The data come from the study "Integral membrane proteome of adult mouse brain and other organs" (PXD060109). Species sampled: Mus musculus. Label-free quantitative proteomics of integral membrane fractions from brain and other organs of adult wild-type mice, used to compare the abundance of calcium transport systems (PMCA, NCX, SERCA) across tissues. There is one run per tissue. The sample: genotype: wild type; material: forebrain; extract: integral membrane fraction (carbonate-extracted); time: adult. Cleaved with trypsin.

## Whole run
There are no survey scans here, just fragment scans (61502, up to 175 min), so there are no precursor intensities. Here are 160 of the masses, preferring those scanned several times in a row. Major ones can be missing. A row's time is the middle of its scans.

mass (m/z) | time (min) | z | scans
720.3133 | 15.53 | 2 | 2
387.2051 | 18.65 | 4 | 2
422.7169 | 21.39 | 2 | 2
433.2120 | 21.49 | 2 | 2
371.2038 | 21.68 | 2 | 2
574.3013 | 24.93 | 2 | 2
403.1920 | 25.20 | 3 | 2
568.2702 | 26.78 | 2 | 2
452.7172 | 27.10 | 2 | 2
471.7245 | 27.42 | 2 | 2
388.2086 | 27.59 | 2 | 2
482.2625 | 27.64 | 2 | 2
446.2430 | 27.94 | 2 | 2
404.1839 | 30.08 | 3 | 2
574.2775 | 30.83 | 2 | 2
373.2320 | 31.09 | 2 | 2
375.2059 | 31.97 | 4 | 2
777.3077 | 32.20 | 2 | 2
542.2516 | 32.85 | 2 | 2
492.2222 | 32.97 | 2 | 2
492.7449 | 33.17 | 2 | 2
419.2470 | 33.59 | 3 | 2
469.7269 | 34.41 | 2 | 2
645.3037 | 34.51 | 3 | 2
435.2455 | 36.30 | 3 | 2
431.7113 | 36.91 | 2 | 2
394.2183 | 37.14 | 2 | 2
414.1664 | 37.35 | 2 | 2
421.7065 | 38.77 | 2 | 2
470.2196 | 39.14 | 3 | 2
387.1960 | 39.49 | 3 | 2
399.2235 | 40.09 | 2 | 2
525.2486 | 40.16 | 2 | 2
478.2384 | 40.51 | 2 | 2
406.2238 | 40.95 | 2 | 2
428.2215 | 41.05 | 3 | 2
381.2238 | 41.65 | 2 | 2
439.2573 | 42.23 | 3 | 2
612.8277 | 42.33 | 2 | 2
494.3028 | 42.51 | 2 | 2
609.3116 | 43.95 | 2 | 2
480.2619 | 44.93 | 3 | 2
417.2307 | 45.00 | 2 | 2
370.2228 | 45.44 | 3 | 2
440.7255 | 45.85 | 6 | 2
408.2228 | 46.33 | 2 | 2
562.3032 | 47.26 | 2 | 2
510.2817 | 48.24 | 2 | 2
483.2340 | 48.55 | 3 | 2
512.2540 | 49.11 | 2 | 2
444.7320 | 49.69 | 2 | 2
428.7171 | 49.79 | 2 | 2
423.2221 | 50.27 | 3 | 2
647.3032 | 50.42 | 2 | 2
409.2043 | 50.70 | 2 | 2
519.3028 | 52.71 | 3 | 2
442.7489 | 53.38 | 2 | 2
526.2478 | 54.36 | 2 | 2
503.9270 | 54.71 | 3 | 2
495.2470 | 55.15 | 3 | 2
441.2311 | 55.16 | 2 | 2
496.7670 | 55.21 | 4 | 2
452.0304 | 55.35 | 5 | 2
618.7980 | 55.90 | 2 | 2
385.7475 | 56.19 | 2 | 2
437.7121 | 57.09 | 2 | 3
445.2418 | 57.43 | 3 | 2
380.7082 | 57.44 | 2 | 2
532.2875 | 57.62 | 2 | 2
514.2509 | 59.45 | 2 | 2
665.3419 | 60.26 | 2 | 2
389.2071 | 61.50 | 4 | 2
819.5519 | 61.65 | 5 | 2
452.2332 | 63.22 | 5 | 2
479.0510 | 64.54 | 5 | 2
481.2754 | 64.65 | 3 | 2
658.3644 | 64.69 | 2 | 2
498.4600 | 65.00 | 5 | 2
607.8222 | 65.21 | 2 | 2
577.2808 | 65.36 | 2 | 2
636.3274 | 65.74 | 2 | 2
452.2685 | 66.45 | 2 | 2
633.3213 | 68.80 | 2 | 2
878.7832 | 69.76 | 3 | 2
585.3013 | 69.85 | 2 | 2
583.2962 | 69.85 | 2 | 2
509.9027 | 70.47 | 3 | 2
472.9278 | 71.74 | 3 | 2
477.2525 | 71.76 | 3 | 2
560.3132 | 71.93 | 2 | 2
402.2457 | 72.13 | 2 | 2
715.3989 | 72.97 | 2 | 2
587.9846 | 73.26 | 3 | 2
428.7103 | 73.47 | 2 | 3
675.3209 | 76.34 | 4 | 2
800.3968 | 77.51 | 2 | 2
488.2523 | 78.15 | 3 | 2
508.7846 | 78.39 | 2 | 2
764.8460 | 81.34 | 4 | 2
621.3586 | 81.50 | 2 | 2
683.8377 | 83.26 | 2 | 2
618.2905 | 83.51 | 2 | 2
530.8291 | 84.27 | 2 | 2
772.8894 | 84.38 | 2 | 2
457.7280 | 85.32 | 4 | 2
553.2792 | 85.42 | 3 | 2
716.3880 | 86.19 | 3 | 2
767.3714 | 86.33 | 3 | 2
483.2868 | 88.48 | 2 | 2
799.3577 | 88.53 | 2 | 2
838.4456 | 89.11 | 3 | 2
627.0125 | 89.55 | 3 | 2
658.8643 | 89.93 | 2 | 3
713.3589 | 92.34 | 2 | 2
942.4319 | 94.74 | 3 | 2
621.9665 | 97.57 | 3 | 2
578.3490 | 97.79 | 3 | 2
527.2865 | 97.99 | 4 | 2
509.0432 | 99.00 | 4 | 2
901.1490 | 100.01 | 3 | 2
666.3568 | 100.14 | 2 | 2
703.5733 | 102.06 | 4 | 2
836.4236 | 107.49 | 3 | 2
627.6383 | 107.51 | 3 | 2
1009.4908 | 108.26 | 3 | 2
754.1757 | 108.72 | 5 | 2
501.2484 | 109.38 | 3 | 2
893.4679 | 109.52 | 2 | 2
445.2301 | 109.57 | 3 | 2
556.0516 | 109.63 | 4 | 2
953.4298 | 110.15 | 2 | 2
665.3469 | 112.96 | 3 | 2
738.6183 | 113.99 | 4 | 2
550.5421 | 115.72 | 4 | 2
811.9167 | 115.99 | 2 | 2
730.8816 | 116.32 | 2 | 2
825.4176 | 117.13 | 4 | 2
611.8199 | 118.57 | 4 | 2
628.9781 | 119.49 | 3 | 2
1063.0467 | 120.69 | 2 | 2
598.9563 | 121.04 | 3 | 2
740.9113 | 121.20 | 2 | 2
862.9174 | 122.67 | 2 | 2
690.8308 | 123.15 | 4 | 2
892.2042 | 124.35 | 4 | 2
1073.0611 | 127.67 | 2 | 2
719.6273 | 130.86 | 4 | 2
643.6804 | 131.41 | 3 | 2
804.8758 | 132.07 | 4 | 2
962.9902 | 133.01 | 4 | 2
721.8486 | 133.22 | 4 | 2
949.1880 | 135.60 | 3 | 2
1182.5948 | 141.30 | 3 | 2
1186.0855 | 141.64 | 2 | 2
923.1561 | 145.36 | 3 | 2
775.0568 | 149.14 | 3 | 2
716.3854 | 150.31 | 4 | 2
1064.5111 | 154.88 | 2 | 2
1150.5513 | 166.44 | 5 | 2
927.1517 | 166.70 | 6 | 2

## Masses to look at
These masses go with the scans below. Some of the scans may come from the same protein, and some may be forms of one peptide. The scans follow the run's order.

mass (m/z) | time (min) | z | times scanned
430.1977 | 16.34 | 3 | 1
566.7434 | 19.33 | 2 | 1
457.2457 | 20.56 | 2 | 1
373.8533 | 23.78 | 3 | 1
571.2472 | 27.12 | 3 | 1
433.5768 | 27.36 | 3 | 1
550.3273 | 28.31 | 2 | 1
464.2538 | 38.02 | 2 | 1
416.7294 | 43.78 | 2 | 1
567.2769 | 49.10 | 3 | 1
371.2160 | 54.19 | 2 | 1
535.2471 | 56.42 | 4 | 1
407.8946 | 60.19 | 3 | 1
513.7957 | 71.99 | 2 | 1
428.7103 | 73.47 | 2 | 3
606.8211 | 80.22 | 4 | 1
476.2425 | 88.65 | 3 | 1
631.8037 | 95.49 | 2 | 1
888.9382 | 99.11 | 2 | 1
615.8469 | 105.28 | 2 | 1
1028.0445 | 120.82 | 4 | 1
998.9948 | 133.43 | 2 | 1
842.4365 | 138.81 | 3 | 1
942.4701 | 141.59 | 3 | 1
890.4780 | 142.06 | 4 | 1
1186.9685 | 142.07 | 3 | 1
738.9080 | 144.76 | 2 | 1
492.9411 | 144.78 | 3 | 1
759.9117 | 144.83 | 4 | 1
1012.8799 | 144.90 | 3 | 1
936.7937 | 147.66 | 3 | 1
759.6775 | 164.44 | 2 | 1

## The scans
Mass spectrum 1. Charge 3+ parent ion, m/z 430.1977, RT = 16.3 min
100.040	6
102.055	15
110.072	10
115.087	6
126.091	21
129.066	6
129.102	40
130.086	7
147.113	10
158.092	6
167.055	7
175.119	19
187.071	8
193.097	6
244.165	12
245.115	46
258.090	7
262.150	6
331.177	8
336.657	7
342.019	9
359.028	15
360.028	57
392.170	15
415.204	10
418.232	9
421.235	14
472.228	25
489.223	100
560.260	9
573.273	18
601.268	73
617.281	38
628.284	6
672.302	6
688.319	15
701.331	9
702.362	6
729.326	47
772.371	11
Leading candidate: RGGGSGEAGAPC[Carbamidomethyl]GR - almost certain
From: Synaptotagmin-3 (Syt3, O35681)
Fragment assignments: 175.119 -> y1 +R; 392.170 -> y3 +C[Carbamidomethyl]G; 489.223 -> y4 +P; 245.115 -> y4^2; 560.260 -> y5 +A; 617.281 -> y6 +G; 688.319 -> y7 +A; 415.204 -> b5; 472.228 -> b6 +G; 601.268 -> b7 +E; 672.302 -> b8 +A; 336.657 -> b8^2; 729.326 -> b9 +G; 158.092 -> y1-NH3; 573.273 -> a7; 701.331 -> a9; 129.066 -> int(AG); 187.071 -> int(GE); 258.090 -> int(PC[Carbamidomethyl]); 102.055 -> Imm-E

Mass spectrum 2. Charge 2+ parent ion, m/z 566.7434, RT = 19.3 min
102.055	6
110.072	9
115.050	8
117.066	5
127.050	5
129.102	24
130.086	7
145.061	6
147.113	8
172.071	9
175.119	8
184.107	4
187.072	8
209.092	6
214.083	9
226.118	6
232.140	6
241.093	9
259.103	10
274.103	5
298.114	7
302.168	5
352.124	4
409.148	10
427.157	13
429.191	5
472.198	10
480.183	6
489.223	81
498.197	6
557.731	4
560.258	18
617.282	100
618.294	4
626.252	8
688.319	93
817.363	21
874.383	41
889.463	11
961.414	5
Against scan 1, this peptide measures about 156.10 Da lighter. Shared peaks include scan 1's y1, y4, y5, y6 and y7. Shifted by that mass: that scan's b5 to 259.103 (b4 here).
Leading candidate: GGGSGEAGAPC[Carbamidomethyl]GR - almost certain
From: Synaptotagmin-3 (Syt3, O35681)
Fragment assignments: 175.119 -> y1 +R; 232.140 -> y2 +G; 489.223 -> y4 +PC[Carbamidomethyl]; 560.258 -> y5 +A; 617.282 -> y6 +G; 688.319 -> y7 +A; 817.363 -> y8 +E; 874.383 -> y9 +G; 961.414 -> y10 +S; 115.050 -> b2 +GG; 172.071 -> b3 +G; 259.103 -> b4 +S; 472.198 -> y4-NH3; 241.093 -> b4-H2O; 298.114 -> b5-H2O; 427.157 -> b6-H2O; 498.197 -> b7-H2O; 626.252 -> b9-H2O; 117.066 -> int(GS-CO); 127.050 -> int(GS-H2O); 145.061 -> int(GS); 187.072 -> int(GE); 226.118 -> int(GAP); 274.103 -> int(SGE); 102.055 -> Imm-E

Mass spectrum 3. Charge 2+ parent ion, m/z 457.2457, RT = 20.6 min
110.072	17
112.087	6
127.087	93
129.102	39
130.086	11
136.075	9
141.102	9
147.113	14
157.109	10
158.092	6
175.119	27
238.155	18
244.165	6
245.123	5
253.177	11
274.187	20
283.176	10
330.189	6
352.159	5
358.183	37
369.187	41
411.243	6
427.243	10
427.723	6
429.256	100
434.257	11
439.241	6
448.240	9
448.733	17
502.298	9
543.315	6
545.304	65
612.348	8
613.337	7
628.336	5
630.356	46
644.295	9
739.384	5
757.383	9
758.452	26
Leading candidate: RPDPSVSR - highly likely
From: Formin-2 (Fmn2, Q9JL04)
Fragment assignments: 175.119 -> y1 +R; 545.304 -> y5; 757.383 -> y7 +PD; 369.187 -> b3 +RPD; 157.109 -> y1-H2O; 158.092 -> y1-NH3; 245.123 -> y2-NH3; 352.159 -> b3-NH3; 448.240 -> precursor-H2O^2; 448.733 -> precursor-NH3^2; 112.087 -> Imm-R-NH3

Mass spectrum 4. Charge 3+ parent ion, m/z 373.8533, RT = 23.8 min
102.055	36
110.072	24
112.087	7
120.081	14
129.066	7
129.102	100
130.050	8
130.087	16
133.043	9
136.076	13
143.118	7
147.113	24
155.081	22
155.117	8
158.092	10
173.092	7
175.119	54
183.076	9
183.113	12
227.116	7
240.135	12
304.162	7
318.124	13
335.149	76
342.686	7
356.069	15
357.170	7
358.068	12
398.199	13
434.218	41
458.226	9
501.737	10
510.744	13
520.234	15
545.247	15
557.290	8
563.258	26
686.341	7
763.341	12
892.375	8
Leading candidate: VKEAEEVC[Carbamidomethyl]R - almost certain
From: Formin-2 (Fmn2, Q9JL04)
Fragment assignments: 175.119 -> y1 +R; 335.149 -> y2 +C[Carbamidomethyl]; 434.218 -> y3 +V; 563.258 -> y4 +E; 763.341 -> y6 +AE; 892.375 -> y7 +E; 510.744 -> y8^2 +K; 557.290 -> b5; 686.341 -> b6 +E; 158.092 -> y1-NH3; 318.124 -> y2-NH3; 545.247 -> y4-H2O; 501.737 -> y8-H2O^2; 458.226 -> int(KEAE); 102.055 -> Imm-E; 112.087 -> Imm-R-NH3; 133.043 -> Imm-C(cam)

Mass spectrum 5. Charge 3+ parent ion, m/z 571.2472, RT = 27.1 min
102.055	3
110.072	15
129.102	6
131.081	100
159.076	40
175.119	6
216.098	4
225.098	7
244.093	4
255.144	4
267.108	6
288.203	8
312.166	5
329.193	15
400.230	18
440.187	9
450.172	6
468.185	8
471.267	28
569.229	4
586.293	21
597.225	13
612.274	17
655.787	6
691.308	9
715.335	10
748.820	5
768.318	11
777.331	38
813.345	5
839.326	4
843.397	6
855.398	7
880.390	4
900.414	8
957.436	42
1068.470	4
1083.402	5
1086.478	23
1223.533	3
Leading candidate: SAGDASHEGGGAEDAAGPR - almost certain
From: Formin-2 (Fmn2, Q9JL04)
Fragment assignments: 175.119 -> y1 +R; 329.193 -> y3 +GP; 400.230 -> y4 +A; 471.267 -> y5 +A; 586.293 -> y6 +D; 715.335 -> y7 +E; 843.397 -> y9 +GA; 900.414 -> y10 +G; 957.436 -> y11 +G; 1086.478 -> y12 +E; 1223.533 -> y13 +H; 612.274 -> y13^2; 655.787 -> y14^2 +S; 691.308 -> y15^2 +A; 748.820 -> y16^2 +D; 777.331 -> y17^2 +G; 159.076 -> b2 +SA; 216.098 -> b3 +G; 255.144 -> y2-NH3; 312.166 -> y3-NH3; 1068.470 -> y12-H2O; 768.318 -> y17-H2O^2; 131.081 -> a2; 225.098 -> int(SH); 244.093 -> int(AGD); 267.108 -> int(HE); 102.055 -> Imm-E; 110.072 -> Imm-H

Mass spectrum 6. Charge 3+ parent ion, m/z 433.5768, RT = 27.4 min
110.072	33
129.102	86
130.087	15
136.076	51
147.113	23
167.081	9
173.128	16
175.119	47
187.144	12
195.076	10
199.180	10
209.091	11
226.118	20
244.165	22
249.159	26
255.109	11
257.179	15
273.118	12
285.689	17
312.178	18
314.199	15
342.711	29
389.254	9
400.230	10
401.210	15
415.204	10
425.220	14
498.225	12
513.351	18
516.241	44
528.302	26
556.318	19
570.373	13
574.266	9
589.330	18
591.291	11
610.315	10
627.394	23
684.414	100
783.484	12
Leading candidate: DKGGSAVGGGPLRK - almost certain
From: Synaptotagmin-3 (Syt3, O35681)
Fragment assignments: 147.113 -> y1 +K; 513.351 -> y4 +PLR; 257.179 -> y4^2; 570.373 -> y5 +G; 285.689 -> y5^2; 627.394 -> y6 +G; 314.199 -> y6^2; 684.414 -> y7 +G; 342.711 -> y7^2; 783.484 -> y8 +V; 528.302 -> y12^2; 516.241 -> b6; 129.102 -> y1-H2O; 130.087 -> y1-NH3; 226.118 -> b2-H2O; 273.118 -> int(GGSA)

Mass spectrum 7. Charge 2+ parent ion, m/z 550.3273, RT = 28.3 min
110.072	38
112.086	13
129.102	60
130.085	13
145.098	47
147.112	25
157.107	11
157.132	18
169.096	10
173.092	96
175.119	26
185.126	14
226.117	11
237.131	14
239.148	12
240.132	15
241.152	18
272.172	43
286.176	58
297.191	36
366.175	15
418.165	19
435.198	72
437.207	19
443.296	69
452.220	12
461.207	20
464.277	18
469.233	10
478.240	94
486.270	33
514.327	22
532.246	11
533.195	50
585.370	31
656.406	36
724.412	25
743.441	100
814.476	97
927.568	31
Leading candidate: TALASAAAPAKK - almost certain
From: Formin-2 (Fmn2, Q9JL04)
Fragment assignments: 147.112 -> y1 +K; 443.296 -> y4 +PAK; 514.327 -> y5 +A; 585.370 -> y6 +A; 656.406 -> y7 +A; 743.441 -> y8 +S; 814.476 -> y9 +A; 927.568 -> y10 +L; 464.277 -> y10^2; 173.092 -> b2 +TA; 286.176 -> b3 +L; 129.102 -> y1-H2O; 130.085 -> y1-NH3; 145.098 -> a2; 157.132 -> int(AL-CO); 169.096 -> int(AP); 185.126 -> int(AL); 240.132 -> int(AAP); 297.191 -> int(PAK)

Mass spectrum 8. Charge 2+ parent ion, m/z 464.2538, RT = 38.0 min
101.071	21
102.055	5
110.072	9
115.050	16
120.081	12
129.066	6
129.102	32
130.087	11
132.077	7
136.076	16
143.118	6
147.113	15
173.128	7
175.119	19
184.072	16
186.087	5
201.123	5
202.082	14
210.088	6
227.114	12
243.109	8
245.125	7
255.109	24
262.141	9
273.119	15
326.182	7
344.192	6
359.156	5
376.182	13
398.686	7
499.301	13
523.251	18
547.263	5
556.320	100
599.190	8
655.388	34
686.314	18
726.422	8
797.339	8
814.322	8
Leading candidate: GGSAVGGGPLR - almost certain
From: Synaptotagmin-3 (Syt3, O35681)
Fragment assignments: 175.119 -> y1 +R; 499.301 -> y5; 556.320 -> y6 +G; 655.388 -> y7 +V; 726.422 -> y8 +A; 115.050 -> b2 +GG; 202.082 -> b3 +S; 273.119 -> b4 +A; 184.072 -> b3-H2O; 255.109 -> b4-H2O; 245.125 -> a4
Likely interfering peptide: GGQYFNDK, 2+, precursor 464.71. Ions: 147.113 -> y1; 243.109 -> b3; 262.141 -> y2; 376.182 -> y3; 523.251 -> y4; 686.314 -> y5

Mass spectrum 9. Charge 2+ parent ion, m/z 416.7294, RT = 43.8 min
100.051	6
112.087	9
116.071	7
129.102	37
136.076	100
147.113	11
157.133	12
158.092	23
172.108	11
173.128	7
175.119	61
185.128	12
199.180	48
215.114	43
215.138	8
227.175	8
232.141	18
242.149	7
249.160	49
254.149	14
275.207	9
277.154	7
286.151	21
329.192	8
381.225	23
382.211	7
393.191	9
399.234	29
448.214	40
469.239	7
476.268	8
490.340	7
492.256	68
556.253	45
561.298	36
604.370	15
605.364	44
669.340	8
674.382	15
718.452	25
Leading candidate: ASLISEGR - almost certain
From: Synaptotagmin-3 (Syt3, O35681)
Fragment assignments: 175.119 -> y1 +R; 232.141 -> y2 +G; 448.214 -> y4 +SE; 561.298 -> y5 +I; 674.382 -> y6 +L; 158.092 -> y1-NH3; 215.114 -> y2-NH3; 254.149 -> b3-H2O; 112.087 -> Imm-R-NH3

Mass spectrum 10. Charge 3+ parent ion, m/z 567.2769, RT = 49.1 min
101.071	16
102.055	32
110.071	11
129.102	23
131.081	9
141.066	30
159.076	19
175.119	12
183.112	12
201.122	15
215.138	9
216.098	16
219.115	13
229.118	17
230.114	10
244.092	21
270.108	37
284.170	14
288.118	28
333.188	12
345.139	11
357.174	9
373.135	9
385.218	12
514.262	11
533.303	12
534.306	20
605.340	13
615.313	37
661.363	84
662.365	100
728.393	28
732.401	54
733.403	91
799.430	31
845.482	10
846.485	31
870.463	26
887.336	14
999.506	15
Leading candidate: IDQESQEAALTETHK - almost certain
From: Formin-2 (Fmn2, Q9JL04)
Fragment assignments: 284.170 -> y2 +HK; 385.218 -> y3 +T; 514.262 -> y4 +E; 615.313 -> y5 +T; 728.393 -> y6 +L; 799.430 -> y7 +A; 870.463 -> y8 +A; 999.506 -> y9 +E; 229.118 -> b2 +ID; 357.174 -> b3 +Q; 129.102 -> y1-H2O; 201.122 -> a2; 345.139 -> int(QES); 373.135 -> int(DQE); 101.071 -> Imm-Q; 102.055 -> Imm-E; 110.071 -> Imm-H
Likely interfering peptide: GTELAGATVTGR, 2+, precursor 566.80. Ions: 159.076 -> b2; 175.119 -> y1; 288.118 -> b3; 333.188 -> y3; 533.303 -> y5; 661.363 -> y7; 732.401 -> y8; 845.482 -> y9

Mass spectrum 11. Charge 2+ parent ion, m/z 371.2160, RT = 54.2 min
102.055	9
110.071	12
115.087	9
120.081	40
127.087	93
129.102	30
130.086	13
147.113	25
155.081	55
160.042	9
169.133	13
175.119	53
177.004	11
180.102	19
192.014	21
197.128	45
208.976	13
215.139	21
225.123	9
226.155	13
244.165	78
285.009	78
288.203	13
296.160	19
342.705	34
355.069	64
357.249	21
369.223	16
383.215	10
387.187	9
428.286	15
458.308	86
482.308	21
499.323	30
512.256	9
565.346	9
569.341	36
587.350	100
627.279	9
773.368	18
Leading candidate: GPEGLLR - almost certain
From: C-type lectin domain family 2 member L (Clec2l, P0C7M9)
Fragment assignments: 175.119 -> y1 +R; 288.203 -> y2 +L; 458.308 -> y4 +GL; 587.350 -> y5 +E; 342.705 -> y6^2 +P; 155.081 -> b2 +GP; 569.341 -> y5-H2O; 127.087 -> a2; 102.055 -> Imm-E

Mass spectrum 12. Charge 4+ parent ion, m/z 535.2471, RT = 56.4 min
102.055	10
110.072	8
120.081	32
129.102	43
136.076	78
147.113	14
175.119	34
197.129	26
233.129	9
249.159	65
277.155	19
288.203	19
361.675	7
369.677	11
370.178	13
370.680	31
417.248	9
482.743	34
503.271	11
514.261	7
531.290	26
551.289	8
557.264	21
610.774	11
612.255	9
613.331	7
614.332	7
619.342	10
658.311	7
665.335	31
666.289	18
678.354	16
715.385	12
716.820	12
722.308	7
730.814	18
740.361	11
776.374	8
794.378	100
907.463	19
Leading candidate: VRDADTNDRC[Carbamidomethyl]QEFNELR - almost certain
From: Synaptotagmin-3 (Syt3, O35681)
Fragment assignments: 175.119 -> y1 +R; 288.203 -> y2 +L; 417.248 -> y3 +E; 531.290 -> y4 +N; 678.354 -> y5 +F; 557.264 -> b5; 658.311 -> b6 +T; 666.289 -> b11^2; 730.814 -> b12^2 +E; 514.261 -> y4-NH3; 120.081 -> b2-NH3^2; 722.308 -> b12-NH3^2; 102.055 -> Imm-E
Likely interfering peptide: YLENQTFR, 2+, precursor 535.77. Ions: 277.155 -> b2; 551.289 -> y4; 665.335 -> y5; 794.378 -> y6; 907.463 -> y7

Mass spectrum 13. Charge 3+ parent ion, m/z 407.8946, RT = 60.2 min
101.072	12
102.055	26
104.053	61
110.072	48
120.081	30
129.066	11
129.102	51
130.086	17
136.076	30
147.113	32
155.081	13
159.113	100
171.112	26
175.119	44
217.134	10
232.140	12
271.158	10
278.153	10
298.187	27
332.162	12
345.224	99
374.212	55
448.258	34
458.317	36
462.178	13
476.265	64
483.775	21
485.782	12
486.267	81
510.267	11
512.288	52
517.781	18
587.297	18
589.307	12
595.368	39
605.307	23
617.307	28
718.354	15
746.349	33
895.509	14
Leading candidate: TPGAGGSVHLLGR - almost certain
From: Formin-2 (Fmn2, Q9JL04)
Fragment assignments: 175.119 -> y1 +R; 232.140 -> y2 +G; 345.224 -> y3 +L; 595.368 -> y5 +HL; 298.187 -> y5^2; 895.509 -> y9; 448.258 -> y9^2; 483.775 -> y10^2 +A; 512.288 -> y11^2 +G; 374.212 -> y12^3 +P; 171.112 -> a2; 110.072 -> Imm-H
Likely interfering peptide: LRSEMEMGLR, 3+, precursor 407.87. Ions: 476.265 -> y4; 486.267 -> b4; 605.307 -> y5; 617.307 -> b5; 746.349 -> b6

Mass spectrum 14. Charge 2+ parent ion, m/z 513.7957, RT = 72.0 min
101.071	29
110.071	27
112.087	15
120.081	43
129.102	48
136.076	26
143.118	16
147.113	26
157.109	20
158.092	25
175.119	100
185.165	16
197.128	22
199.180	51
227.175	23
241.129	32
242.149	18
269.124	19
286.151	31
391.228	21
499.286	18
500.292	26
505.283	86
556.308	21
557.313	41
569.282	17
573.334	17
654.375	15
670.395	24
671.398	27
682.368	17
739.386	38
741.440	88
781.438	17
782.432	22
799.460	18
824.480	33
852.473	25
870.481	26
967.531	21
Leading candidate: REPWIGLR - almost certain
From: C-type lectin domain family 2 member L (Clec2l, P0C7M9)
Fragment assignments: 175.119 -> y1 +R; 741.440 -> y6; 870.481 -> y7 +E; 286.151 -> b2 +RE; 569.282 -> b4 +PW; 682.368 -> b5 +I; 739.386 -> b6 +G; 852.473 -> b7 +L; 157.109 -> y1-H2O; 158.092 -> y1-NH3; 269.124 -> b2-NH3; 654.375 -> a5; 824.480 -> a7; 505.283 -> precursor-NH3^2; 112.087 -> Imm-R-NH3

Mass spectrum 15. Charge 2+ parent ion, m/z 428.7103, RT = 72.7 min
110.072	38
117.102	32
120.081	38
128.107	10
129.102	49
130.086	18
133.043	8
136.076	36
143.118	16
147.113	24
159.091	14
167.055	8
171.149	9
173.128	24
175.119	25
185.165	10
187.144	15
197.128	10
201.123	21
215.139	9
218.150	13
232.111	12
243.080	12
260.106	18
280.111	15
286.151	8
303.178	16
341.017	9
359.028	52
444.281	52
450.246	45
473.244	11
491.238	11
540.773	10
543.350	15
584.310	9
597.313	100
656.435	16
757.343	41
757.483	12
Leading candidate: VC[Carbamidomethyl]FFAGR - almost certain
From: Voltage-dependent calcium channel gamma-7 subunit (Cacng7, P62956)
Fragment assignments: 175.119 -> y1 +R; 303.178 -> y3 +AG; 450.246 -> y4 +F; 597.313 -> y5 +F; 757.343 -> y6 +C[Carbamidomethyl]; 260.106 -> b2 +VC[Carbamidomethyl]; 286.151 -> y3-NH3; 232.111 -> a2; 120.081 -> Imm-F; 133.043 -> Imm-C(cam)
Likely interfering peptide: VTIVPSIK, 2+, precursor 428.78. Ions: 147.113 -> y1; 201.123 -> b2; 444.281 -> y4; 543.350 -> y5; 656.435 -> y6; 757.483 -> y7

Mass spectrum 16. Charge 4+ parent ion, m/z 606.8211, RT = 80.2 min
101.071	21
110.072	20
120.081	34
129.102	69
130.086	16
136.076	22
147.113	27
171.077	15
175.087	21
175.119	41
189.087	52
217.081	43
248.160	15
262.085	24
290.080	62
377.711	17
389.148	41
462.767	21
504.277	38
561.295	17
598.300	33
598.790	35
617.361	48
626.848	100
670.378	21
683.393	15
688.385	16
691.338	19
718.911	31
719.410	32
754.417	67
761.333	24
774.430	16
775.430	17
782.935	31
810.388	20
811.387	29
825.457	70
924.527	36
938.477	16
Leading candidate: SEAEKDTVQALPVRPDLPETTK - highly likely
From: Formin-2 (Fmn2, Q9JL04)
Fragment assignments: 147.113 -> y1 +K; 248.160 -> y2 +T; 688.385 -> y6; 626.848 -> y11^2; 683.393 -> y12^2 +L; 718.911 -> y13^2 +A; 782.935 -> y14^2 +Q; 217.081 -> b2 +SE; 761.333 -> b7; 129.102 -> y1-H2O; 130.086 -> y1-NH3; 670.378 -> y6-H2O; 774.430 -> y14-NH3^2; 189.087 -> a2; 101.071 -> Imm-Q; 719.410 -> y13^2 13C

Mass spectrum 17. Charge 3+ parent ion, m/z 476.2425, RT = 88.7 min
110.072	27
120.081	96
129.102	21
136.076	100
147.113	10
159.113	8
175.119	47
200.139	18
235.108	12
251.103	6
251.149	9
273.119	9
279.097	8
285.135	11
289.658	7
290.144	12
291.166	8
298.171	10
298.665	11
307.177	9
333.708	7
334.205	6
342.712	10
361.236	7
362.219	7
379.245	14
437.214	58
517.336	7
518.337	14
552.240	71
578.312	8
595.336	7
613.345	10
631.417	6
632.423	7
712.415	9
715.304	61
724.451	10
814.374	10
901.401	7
Leading candidate: KLHFSVYDFDR - almost certain
From: Synaptotagmin-3 (Syt3, O35681) (or a close relative)
Fragment assignments: 175.119 -> y1 +R; 290.144 -> y2 +D; 437.214 -> y3 +F; 552.240 -> y4 +D; 715.304 -> y5 +Y; 814.374 -> y6 +V; 901.401 -> y7 +S; 379.245 -> b3 +KLH; 613.345 -> b5 +FS; 307.177 -> b5^2; 712.415 -> b6 +V; 273.119 -> y2-NH3; 361.236 -> b3-H2O; 362.219 -> b3-NH3; 595.336 -> b5-H2O; 298.171 -> b5-H2O^2; 298.665 -> b5-NH3^2; 235.108 -> int(FS); 251.103 -> int(YD-CO); 251.149 -> int(LH); 279.097 -> int(YD); 285.135 -> int(HF); 110.072 -> Imm-H; 120.081 -> Imm-F; 136.076 -> Imm-Y

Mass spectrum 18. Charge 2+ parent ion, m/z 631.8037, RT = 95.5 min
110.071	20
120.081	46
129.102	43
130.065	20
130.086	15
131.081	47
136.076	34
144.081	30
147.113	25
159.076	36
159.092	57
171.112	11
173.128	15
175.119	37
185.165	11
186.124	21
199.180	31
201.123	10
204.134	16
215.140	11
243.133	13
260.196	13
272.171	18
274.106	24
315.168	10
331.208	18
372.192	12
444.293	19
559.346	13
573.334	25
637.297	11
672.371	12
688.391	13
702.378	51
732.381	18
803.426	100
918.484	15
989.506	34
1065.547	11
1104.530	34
Leading candidate: SADWTEELGVR - almost certain
From: Formin-2 (Fmn2, Q9JL04)
Fragment assignments: 175.119 -> y1 +R; 331.208 -> y3 +GV; 444.293 -> y4 +L; 573.334 -> y5 +E; 702.378 -> y6 +E; 803.426 -> y7 +T; 989.506 -> y8 +W; 1104.530 -> y9 +D; 159.076 -> b2 +SA; 274.106 -> b3 +D; 131.081 -> a2; 171.112 -> int(LG); 215.140 -> int(EL-CO); 243.133 -> int(EL); 159.092 -> Imm-W

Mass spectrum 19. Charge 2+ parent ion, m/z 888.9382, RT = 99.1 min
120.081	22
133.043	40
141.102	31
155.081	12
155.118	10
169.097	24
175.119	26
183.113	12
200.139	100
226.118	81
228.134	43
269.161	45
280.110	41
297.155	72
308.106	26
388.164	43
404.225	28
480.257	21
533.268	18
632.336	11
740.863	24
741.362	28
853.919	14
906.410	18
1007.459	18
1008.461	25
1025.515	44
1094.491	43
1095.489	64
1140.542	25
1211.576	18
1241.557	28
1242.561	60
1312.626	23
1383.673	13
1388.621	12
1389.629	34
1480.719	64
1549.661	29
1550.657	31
Leading candidate: APGAPATADGFQNVFTGR - almost certain
From: Formin-2 (Fmn2, Q9JL04)
Fragment assignments: 175.119 -> y1 +R; 480.257 -> y4 +FTG; 1025.515 -> y9; 1140.542 -> y10 +D; 1211.576 -> y11 +A; 1312.626 -> y12 +T; 1383.673 -> y13 +A; 1480.719 -> y14 +P; 740.863 -> y14^2; 169.097 -> b2 +AP; 226.118 -> b3 +G; 297.155 -> b4 +A; 141.102 -> a2; 269.161 -> a4; 120.081 -> Imm-F; 741.362 -> y14^2 13C
Likely interfering peptide: NIC[Carbamidomethyl]FFSTNC[Carbamidomethyl]VEGTAR, 2+, precursor 888.40. Ions: 228.134 -> b2; 388.164 -> b3; 404.225 -> y4; 533.268 -> y5; 632.336 -> y6; 906.410 -> y8; 1007.459 -> y9; 1094.491 -> y10; 1241.557 -> y11; 1388.621 -> y12

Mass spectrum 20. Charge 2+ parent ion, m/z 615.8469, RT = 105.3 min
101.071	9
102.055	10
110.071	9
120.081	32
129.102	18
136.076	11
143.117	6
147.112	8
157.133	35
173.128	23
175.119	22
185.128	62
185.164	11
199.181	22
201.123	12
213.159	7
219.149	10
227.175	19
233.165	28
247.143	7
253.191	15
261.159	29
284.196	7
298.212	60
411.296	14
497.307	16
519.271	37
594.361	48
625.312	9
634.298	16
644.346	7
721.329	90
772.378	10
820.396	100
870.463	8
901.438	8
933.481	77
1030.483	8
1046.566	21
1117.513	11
Leading candidate: ALILVSDLC[Carbamidomethyl]AR - almost certain
From: Synaptotagmin-3 (Syt3, O35681)
Fragment assignments: 175.119 -> y1 +R; 519.271 -> y4 +LC[Carbamidomethyl]A; 634.298 -> y5 +D; 721.329 -> y6 +S; 820.396 -> y7 +V; 933.481 -> y8 +L; 1046.566 -> y9 +I; 185.128 -> b2 +AL; 298.212 -> b3 +I; 411.296 -> b4 +L; 157.133 -> a2; 185.164 -> int(LV-CO); 199.181 -> int(LI-CO); 213.159 -> int(LV); 227.175 -> int(LI)

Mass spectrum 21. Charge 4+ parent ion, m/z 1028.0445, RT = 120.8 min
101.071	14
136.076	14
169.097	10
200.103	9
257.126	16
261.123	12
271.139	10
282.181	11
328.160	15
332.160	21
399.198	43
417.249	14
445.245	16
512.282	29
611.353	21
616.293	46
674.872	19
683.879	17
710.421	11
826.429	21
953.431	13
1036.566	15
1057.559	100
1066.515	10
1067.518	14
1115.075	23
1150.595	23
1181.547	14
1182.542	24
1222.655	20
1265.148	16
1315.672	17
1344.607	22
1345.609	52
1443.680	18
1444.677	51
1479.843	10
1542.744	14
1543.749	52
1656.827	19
Leading candidate: YPALPRPLTQQTLTTQADPSTEERPPALPLPLPGGEEK - highly likely
From: Synaptotagmin-3 (Syt3, O35681)
Fragment assignments: 616.293 -> y6; 826.429 -> y8 +PL; 1036.566 -> y10 +PL; 1057.559 -> y20^2; 1115.075 -> y21^2 +D; 1150.595 -> y22^2 +A; 1265.148 -> y24^2 +TQ; 1315.672 -> y25^2 +T; 261.123 -> b2 +YP; 332.160 -> b3 +A; 445.245 -> b4 +L; 683.879 -> b12^2; 1479.843 -> b13 +L; 674.872 -> b12-H2O^2; 417.249 -> a4; 169.097 -> int(PA); 200.103 -> int(QA); 282.181 -> int(PAL); 101.071 -> Imm-Q; 136.076 -> Imm-Y
Likely interfering peptide: GAQAAIVVYDITNEESFAR, 2+, precursor 1027.51. Ions: 257.126 -> b3; 328.160 -> b4; 399.198 -> b5; 512.282 -> b6; 611.353 -> b7; 710.421 -> b8; 953.431 -> y8; 1066.515 -> y9; 1181.547 -> y10; 1344.607 -> y11; 1443.680 -> y12; 1542.744 -> y13

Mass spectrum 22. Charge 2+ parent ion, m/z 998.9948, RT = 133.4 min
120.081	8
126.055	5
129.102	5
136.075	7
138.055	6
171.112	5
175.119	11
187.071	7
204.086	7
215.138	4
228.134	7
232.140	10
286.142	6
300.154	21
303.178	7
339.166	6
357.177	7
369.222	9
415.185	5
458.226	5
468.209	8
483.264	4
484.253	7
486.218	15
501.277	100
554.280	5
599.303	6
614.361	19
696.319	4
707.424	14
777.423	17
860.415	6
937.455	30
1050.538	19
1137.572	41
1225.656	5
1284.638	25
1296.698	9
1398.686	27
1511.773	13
Leading candidate: ADLGELNFSLC[Carbamidomethyl]YLPTAGR - almost certain
From: Synaptotagmin-3 (Syt3, O35681)
Fragment assignments: 175.119 -> y1 +R; 232.140 -> y2 +G; 303.178 -> y3 +A; 501.277 -> y5 +PT; 614.361 -> y6 +L; 777.423 -> y7 +Y; 937.455 -> y8 +C[Carbamidomethyl]; 1050.538 -> y9 +L; 1137.572 -> y10 +S; 1284.638 -> y11 +F; 1398.686 -> y12 +N; 1511.773 -> y13 +L; 187.071 -> b2 +AD; 300.154 -> b3 +L; 357.177 -> b4 +G; 486.218 -> b5 +E; 599.303 -> b6 +L; 860.415 -> b8 +NF; 483.264 -> y5-H2O; 484.253 -> y5-NH3; 339.166 -> b4-H2O; 468.209 -> b5-H2O; 696.319 -> b7-NH3; 458.226 -> a5; 171.112 -> int(LG); 228.134 -> int(LN); 286.142 -> int(DLG); 415.185 -> int(DLGE); 120.081 -> Imm-F; 136.075 -> Imm-Y

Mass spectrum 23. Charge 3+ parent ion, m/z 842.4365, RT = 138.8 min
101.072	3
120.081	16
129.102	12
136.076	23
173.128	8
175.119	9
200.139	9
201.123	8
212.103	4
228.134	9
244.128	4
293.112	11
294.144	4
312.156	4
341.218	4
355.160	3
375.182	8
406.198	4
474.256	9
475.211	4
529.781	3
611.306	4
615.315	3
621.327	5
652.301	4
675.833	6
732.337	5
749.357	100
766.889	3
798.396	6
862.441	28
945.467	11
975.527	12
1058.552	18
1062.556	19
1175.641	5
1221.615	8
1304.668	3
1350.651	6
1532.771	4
Leading candidate: SLDKPEQFLYELSLIPNFSER - almost certain
From: Formin-2 (Fmn2, Q9JL04)
Fragment assignments: 175.119 -> y1 +R; 652.301 -> y5; 749.357 -> y6 +P; 375.182 -> y6^2; 862.441 -> y7 +I; 975.527 -> y8 +L; 1062.556 -> y9 +S; 1175.641 -> y10 +L; 201.123 -> b2 +SL; 798.396 -> b7; 945.467 -> b8 +F; 1058.552 -> b9 +L; 529.781 -> b9^2; 1221.615 -> b10 +Y; 611.306 -> b10^2; 1350.651 -> b11 +E; 675.833 -> b11^2; 732.337 -> y6-NH3; 1532.771 -> b13-H2O; 766.889 -> b13-H2O^2; 173.128 -> a2; 212.103 -> int(PN); 244.128 -> int(DK); 293.112 -> int(YE); 355.160 -> int(PEQ); 406.198 -> int(LYE); 615.315 -> int(PEQFL); 101.072 -> Imm-Q; 120.081 -> Imm-F; 136.076 -> Imm-Y

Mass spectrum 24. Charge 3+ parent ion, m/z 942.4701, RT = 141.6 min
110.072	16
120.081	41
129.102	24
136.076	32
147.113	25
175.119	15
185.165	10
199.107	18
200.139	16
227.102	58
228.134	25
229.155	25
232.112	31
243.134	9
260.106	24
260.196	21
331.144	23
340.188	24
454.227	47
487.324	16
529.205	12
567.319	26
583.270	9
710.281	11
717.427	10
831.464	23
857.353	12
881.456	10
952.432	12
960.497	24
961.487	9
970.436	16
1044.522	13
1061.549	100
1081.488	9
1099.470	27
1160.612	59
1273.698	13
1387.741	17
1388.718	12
Leading candidate: C[Carbamidomethyl]VASEYFLEPEINLVTENTENILK - almost certain
From: Voltage-dependent calcium channel gamma-7 subunit (Cacng7, P62956)
Fragment assignments: 147.113 -> y1 +K; 260.196 -> y2 +L; 487.324 -> y4 +NI; 831.464 -> y7 +NTE; 960.497 -> y8 +E; 1061.549 -> y9 +T; 1160.612 -> y10 +V; 1273.698 -> y11 +L; 1387.741 -> y12 +N; 260.106 -> b2 +C[Carbamidomethyl]V; 331.144 -> b3 +A; 710.281 -> b6 +SEY; 857.353 -> b7 +F; 970.436 -> b8 +L; 1099.470 -> b9 +E; 129.102 -> y1-H2O; 1044.522 -> y9-NH3; 529.205 -> b5-H2O; 952.432 -> b8-H2O; 232.112 -> a2; 199.107 -> int(EP-CO); 200.139 -> int(IN-CO); 227.102 -> int(EP); 228.134 -> int(IN); 243.134 -> int(LE); 340.188 -> int(LEP); 454.227 -> int(PEIN); 120.081 -> Imm-F; 136.076 -> Imm-Y

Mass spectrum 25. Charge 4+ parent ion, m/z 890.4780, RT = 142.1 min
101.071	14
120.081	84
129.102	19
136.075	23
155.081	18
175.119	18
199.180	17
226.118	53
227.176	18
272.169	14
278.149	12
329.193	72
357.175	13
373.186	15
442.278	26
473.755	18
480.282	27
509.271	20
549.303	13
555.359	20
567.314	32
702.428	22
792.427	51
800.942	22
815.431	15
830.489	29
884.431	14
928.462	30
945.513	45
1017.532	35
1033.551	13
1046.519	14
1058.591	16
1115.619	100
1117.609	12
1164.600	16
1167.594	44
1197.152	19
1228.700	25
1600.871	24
Leading candidate: LLLQDSEEPAAPPTAISPQPGAFLGLDQFLLGPR - highly likely
From: Formin-2 (Fmn2, Q9JL04)
Fragment assignments: 175.119 -> y1 +R; 272.169 -> y2 +P; 329.193 -> y3 +G; 442.278 -> y4 +L; 555.359 -> y5 +L; 702.428 -> y6 +F; 830.489 -> y7 +Q; 945.513 -> y8 +D; 1058.591 -> y9 +L; 1115.619 -> y10 +G; 1228.700 -> y11 +L; 1600.871 -> y15; 800.942 -> y15^2; 227.176 -> b2 +LL; 928.462 -> b8; 1167.594 -> b11 +PAA; 549.303 -> y10-H2O^2; 792.427 -> y15-NH3^2; 199.180 -> a2; 155.081 -> int(PG); 226.118 -> int(PQ); 357.175 -> int(LQD); 373.186 -> int(PGAF); 480.282 -> int(PPTAI); 567.314 -> int(PPTAIS); 101.071 -> Imm-Q; 120.081 -> Imm-F

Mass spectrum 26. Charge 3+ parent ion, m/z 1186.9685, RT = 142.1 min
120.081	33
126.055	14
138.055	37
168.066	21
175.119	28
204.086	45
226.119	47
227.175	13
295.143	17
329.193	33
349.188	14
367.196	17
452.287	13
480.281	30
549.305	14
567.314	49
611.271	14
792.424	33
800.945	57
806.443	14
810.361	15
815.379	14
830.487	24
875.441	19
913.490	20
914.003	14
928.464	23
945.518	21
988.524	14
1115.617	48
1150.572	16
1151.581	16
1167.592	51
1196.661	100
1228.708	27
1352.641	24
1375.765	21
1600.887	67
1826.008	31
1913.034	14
The same neutral mass as scan 25, at another charge and at about the same time. Recurring here: scan 25's y1, y3, y7, y8, y10, y11, y15 and y15^2.
Leading candidate: LLLQDSEEPAAPPTAISPQPGAFLGLDQFLLGPR - highly likely
From: Formin-2 (Fmn2, Q9JL04)
Fragment assignments: 175.119 -> y1 +R; 329.193 -> y3 +GP; 830.487 -> y7; 945.518 -> y8 +D; 1115.617 -> y10 +GL; 1228.708 -> y11 +L; 1375.765 -> y12 +F; 1600.887 -> y15 +PGA; 800.945 -> y15^2; 1826.008 -> y17 +PQ; 913.490 -> y17^2; 1913.034 -> y18 +S; 1196.661 -> y23^2; 227.175 -> b2 +LL; 928.464 -> b8; 1167.592 -> b11 +PAA; 549.305 -> y10-H2O^2; 792.424 -> y15-NH3^2; 1150.572 -> b11-NH3; 226.119 -> int(PQ); 367.196 -> int(APPT); 480.281 -> int(PPTAI); 567.314 -> int(PPTAIS); 120.081 -> Imm-F; 1151.581 -> b11-NH3 13C

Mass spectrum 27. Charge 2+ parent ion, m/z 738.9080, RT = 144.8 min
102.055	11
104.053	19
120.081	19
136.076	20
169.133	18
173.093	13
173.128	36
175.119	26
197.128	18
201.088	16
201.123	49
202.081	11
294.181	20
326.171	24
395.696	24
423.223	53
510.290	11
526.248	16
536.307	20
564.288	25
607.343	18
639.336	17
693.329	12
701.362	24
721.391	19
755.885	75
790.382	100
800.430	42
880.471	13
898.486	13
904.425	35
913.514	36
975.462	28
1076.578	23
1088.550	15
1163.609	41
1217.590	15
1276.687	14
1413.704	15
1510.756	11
Leading candidate: SLLSYIVSYYLR - almost certain
From: Formin-2 (Fmn2, Q9JL04)
Fragment assignments: 175.119 -> y1 +R; 701.362 -> y5; 800.430 -> y6 +V; 913.514 -> y7 +I; 1076.578 -> y8 +Y; 1163.609 -> y9 +S; 1276.687 -> y10 +L; 201.123 -> b2 +SL; 173.128 -> a2; 136.076 -> Imm-Y
Likely interfering peptide: EAIETIVAAMSNLVPPVELANPENQFR, 4+, precursor 738.88. Ions: 201.088 -> b2; 564.288 -> y4; 693.329 -> y5; 790.382 -> y6; 898.486 -> b9; 904.425 -> y7; 975.462 -> y8; 1088.550 -> y9; 1217.590 -> y10; 1413.704 -> y12; 1510.756 -> y13

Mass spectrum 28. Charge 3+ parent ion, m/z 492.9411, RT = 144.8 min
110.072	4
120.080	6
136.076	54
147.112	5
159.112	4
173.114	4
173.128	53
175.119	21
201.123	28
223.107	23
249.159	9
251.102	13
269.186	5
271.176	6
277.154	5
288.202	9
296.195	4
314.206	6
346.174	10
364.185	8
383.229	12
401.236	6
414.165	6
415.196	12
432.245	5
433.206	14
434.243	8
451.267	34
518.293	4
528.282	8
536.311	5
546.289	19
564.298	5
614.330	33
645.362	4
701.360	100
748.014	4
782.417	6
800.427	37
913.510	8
The same neutral mass as scan 27, at another charge and at about the same time. Shared peaks include scan 27's b2, y1, y5, y6 and y7.
Leading candidate: SLLSYIVSYYLR - almost certain
From: Formin-2 (Fmn2, Q9JL04)
Fragment assignments: 175.119 -> y1 +R; 288.202 -> y2 +L; 451.267 -> y3 +Y; 614.330 -> y4 +Y; 701.360 -> y5 +S; 800.427 -> y6 +V; 913.510 -> y7 +I; 201.123 -> b2 +SL; 314.206 -> b3 +L; 401.236 -> b4 +S; 564.298 -> b5 +Y; 271.176 -> y2-NH3; 434.243 -> y3-NH3; 782.417 -> y6-H2O; 296.195 -> b3-H2O; 383.229 -> b4-H2O; 546.289 -> b5-H2O; 173.128 -> a2; 223.107 -> int(SY-CO); 249.159 -> int(YI-CO); 251.102 -> int(SY); 277.154 -> int(YI); 346.174 -> int(LSY-H2O); 364.185 -> int(LSY); 414.165 -> int(SYY); 136.076 -> Imm-Y

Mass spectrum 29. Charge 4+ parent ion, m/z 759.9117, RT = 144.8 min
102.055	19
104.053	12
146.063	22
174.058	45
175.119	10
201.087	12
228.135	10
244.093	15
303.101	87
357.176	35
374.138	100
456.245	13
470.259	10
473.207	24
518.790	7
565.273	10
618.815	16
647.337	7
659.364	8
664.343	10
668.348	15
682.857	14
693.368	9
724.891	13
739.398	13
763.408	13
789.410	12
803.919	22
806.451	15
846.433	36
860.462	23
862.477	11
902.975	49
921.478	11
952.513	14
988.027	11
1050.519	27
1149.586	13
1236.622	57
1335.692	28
Leading candidate: HDLIGQVVLDNLLELAEQPPDRPLWR - highly likely
From: Synaptotagmin-3 (Syt3, O35681)
Fragment assignments: 175.119 -> y1 +R; 470.259 -> y7^2; 518.790 -> y8^2 +P; 647.337 -> y10^2 +EQ; 682.857 -> y11^2 +A; 739.398 -> y12^2 +L; 803.919 -> y13^2 +E; 860.462 -> y14^2 +L; 664.343 -> b6; 763.408 -> b7 +V; 862.477 -> b8 +V; 659.364 -> b12^2; 102.055 -> Imm-E

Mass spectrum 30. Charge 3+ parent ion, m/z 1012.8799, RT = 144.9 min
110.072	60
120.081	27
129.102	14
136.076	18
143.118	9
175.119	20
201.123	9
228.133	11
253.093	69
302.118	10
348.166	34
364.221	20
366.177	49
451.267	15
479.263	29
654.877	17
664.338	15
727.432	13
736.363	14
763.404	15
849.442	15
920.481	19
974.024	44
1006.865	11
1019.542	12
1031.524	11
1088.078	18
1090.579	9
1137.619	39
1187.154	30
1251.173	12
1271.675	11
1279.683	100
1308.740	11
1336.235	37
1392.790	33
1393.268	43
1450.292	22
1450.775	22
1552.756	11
Same neutral mass as scan 29, at another charge and at about the same time. Shared peaks include that scan's b6, b7 and y1.
Leading candidate: HDLIGQVVLDNLLELAEQPPDRPLWR - highly likely
From: Synaptotagmin-3 (Syt3, O35681)
Fragment assignments: 175.119 -> y1 +R; 727.432 -> y5; 364.221 -> y5^2; 974.024 -> y16^2; 1031.524 -> y17^2 +D; 1088.078 -> y18^2 +L; 1137.619 -> y19^2 +V; 1187.154 -> y20^2 +V; 1251.173 -> y21^2 +Q; 1279.683 -> y22^2 +G; 1336.235 -> y23^2 +I; 1392.790 -> y24^2 +L; 1450.292 -> y25^2 +D; 253.093 -> b2 +HD; 366.177 -> b3 +L; 479.263 -> b4 +I; 664.338 -> b6 +GQ; 763.404 -> b7 +V; 1090.579 -> b10 +VLD; 1019.542 -> y8-NH3; 348.166 -> b3-H2O; 451.267 -> a4; 1006.865 -> precursor-H2O^3; 228.133 -> int(QV); 110.072 -> Imm-H

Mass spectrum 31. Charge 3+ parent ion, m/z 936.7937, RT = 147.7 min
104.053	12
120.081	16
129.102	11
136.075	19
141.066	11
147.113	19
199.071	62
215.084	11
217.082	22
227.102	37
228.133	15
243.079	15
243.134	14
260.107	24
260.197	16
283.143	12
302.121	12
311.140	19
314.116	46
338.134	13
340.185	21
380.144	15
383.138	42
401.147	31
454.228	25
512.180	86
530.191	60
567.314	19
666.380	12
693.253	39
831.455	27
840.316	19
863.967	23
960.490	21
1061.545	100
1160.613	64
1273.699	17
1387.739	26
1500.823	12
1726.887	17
Compared with scan 24, the neutral mass is about 17.03 Da lighter. Shared peaks include that scan's y1, y2, y7, y8, y9, y10, y11 and y12. Moved by the same mass: scan 24's b2 to 243.079, b3 to 314.116, b6 to 693.253, b7 to 840.316.
Leading candidate: C[Pyro-carbamidomethyl]VASEYFLEPEINLVTENTENILK - more likely than not
From: Voltage-dependent calcium channel gamma-7 subunit (Cacng7, P62956), if the peptide is right
Fragment assignments: 147.113 -> y1 +K; 260.197 -> y2 +L; 831.455 -> y7; 960.490 -> y8 +E; 1061.545 -> y9 +T; 1160.613 -> y10 +V; 1273.699 -> y11 +L; 1387.739 -> y12 +N; 1500.823 -> y13 +I; 863.967 -> y15^2 +PE; 243.079 -> b2 +C[Pyro-carbamidomethyl]V; 314.116 -> b3 +A; 401.147 -> b4 +S; 530.191 -> b5 +E; 693.253 -> b6 +Y; 840.316 -> b7 +F; 129.102 -> y1-H2O; 383.138 -> b4-H2O; 512.180 -> b5-H2O; 215.084 -> a2; 199.071 -> int(SE-H2O); 217.082 -> int(SE); 227.102 -> int(EP); 228.133 -> int(IN); 243.134 -> int(LE); 283.143 -> int(YF-CO); 311.140 -> int(YF); 340.185 -> int(LEP); 380.144 -> int(SEY); 454.228 -> int(PEIN); 567.314 -> int(PEINL); 666.380 -> int(PEINLV); 120.081 -> Imm-F; 136.075 -> Imm-Y

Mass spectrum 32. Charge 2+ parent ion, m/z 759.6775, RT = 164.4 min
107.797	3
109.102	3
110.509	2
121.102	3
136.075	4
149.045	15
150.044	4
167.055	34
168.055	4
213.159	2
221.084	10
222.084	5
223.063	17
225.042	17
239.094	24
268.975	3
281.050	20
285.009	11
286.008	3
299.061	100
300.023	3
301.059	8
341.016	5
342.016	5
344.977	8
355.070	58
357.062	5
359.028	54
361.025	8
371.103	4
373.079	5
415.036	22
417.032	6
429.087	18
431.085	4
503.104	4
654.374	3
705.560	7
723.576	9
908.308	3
Leading candidate: no reliable match

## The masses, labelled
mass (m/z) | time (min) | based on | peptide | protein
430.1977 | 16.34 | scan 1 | RGGGSGEAGAPC[Carbamidomethyl]GR | Syt3
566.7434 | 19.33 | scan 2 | GGGSGEAGAPC[Carbamidomethyl]GR | Syt3
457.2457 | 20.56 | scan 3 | RPDPSVSR | Fmn2
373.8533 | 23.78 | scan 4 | VKEAEEVC[Carbamidomethyl]R | Fmn2
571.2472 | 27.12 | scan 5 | SAGDASHEGGGAEDAAGPR | Fmn2
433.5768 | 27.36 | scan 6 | DKGGSAVGGGPLRK | Syt3
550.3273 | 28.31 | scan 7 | TALASAAAPAKK | Fmn2
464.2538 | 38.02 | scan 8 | GGSAVGGGPLR | Syt3
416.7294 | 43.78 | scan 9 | ASLISEGR | Syt3
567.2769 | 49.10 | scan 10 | IDQESQEAALTETHK | Fmn2
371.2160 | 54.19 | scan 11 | GPEGLLR | Clec2l
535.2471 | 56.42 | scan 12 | VRDADTNDRC[Carbamidomethyl]QEFNELR | Syt3
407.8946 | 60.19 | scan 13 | TPGAGGSVHLLGR | Fmn2
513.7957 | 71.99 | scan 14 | REPWIGLR | Clec2l
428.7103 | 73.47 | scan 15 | VC[Carbamidomethyl]FFAGR | Cacng7
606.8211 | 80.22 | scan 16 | SEAEKDTVQALPVRPDLPETTK | Fmn2
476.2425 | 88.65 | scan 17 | KLHFSVYDFDR | Syt3 (or a close relative)
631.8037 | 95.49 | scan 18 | SADWTEELGVR | Fmn2
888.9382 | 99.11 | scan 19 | APGAPATADGFQNVFTGR | Fmn2
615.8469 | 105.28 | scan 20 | ALILVSDLC[Carbamidomethyl]AR | Syt3
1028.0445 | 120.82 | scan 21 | YPALPRPLTQQTLTTQADPSTEERPPALPLPLPGGEEK | Syt3
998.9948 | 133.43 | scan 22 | ADLGELNFSLC[Carbamidomethyl]YLPTAGR | Syt3
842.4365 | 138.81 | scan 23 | SLDKPEQFLYELSLIPNFSER | Fmn2
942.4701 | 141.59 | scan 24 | C[Carbamidomethyl]VASEYFLEPEINLVTENTENILK | Cacng7
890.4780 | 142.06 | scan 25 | LLLQDSEEPAAPPTAISPQPGAFLGLDQFLLGPR | Fmn2
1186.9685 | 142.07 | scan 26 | LLLQDSEEPAAPPTAISPQPGAFLGLDQFLLGPR | Fmn2
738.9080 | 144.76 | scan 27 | SLLSYIVSYYLR | Fmn2
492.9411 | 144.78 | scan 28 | SLLSYIVSYYLR | Fmn2
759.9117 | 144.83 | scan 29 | HDLIGQVVLDNLLELAEQPPDRPLWR | Syt3
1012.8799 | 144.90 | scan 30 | HDLIGQVVLDNLLELAEQPPDRPLWR | Syt3
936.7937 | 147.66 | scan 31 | C[Pyro-carbamidomethyl]VASEYFLEPEINLVTENTENILK (uncertain) | Cacng7, if the peptide is right
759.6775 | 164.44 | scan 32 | unknown | -

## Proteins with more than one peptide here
- Scans 1, 2, 6, 8, 9, 12, 17, 20, 21, 22, 29 and 30: 11 peptides of Synaptotagmin-3 (Syt3, O35681). These scans cover residues 13-40, 86-99, 228-265, 286-299, 378-388, 392-417, 427-444 and 470-477 of its 587 residues. 1 of the peptides could also come from a close relative.
- Scans 3, 4, 5, 7, 10, 13, 16, 18, 19, 23, 25, 26, 27 and 28: 12 peptides of Formin-2 (Fmn2, Q9JL04). These scans cover residues 11-29, 209-264, 423-430, 434-445, 459-482, 500-517, 1286-1306, 1389-1400, 1478-1492 and 1544-1552 of its 1578 residues.
- Scans 11 and 14: 2 peptides of C-type lectin domain family 2 member L (Clec2l, P0C7M9). These scans cover residues 37-43 and 150-157 of its 211 residues.
- Scans 15 and 24: 2 peptides of Voltage-dependent calcium channel gamma-7 subunit (Cacng7, P62956). These scans cover residues 61-67 and 72-95 of its 275 residues. Scan 31 may belong here too.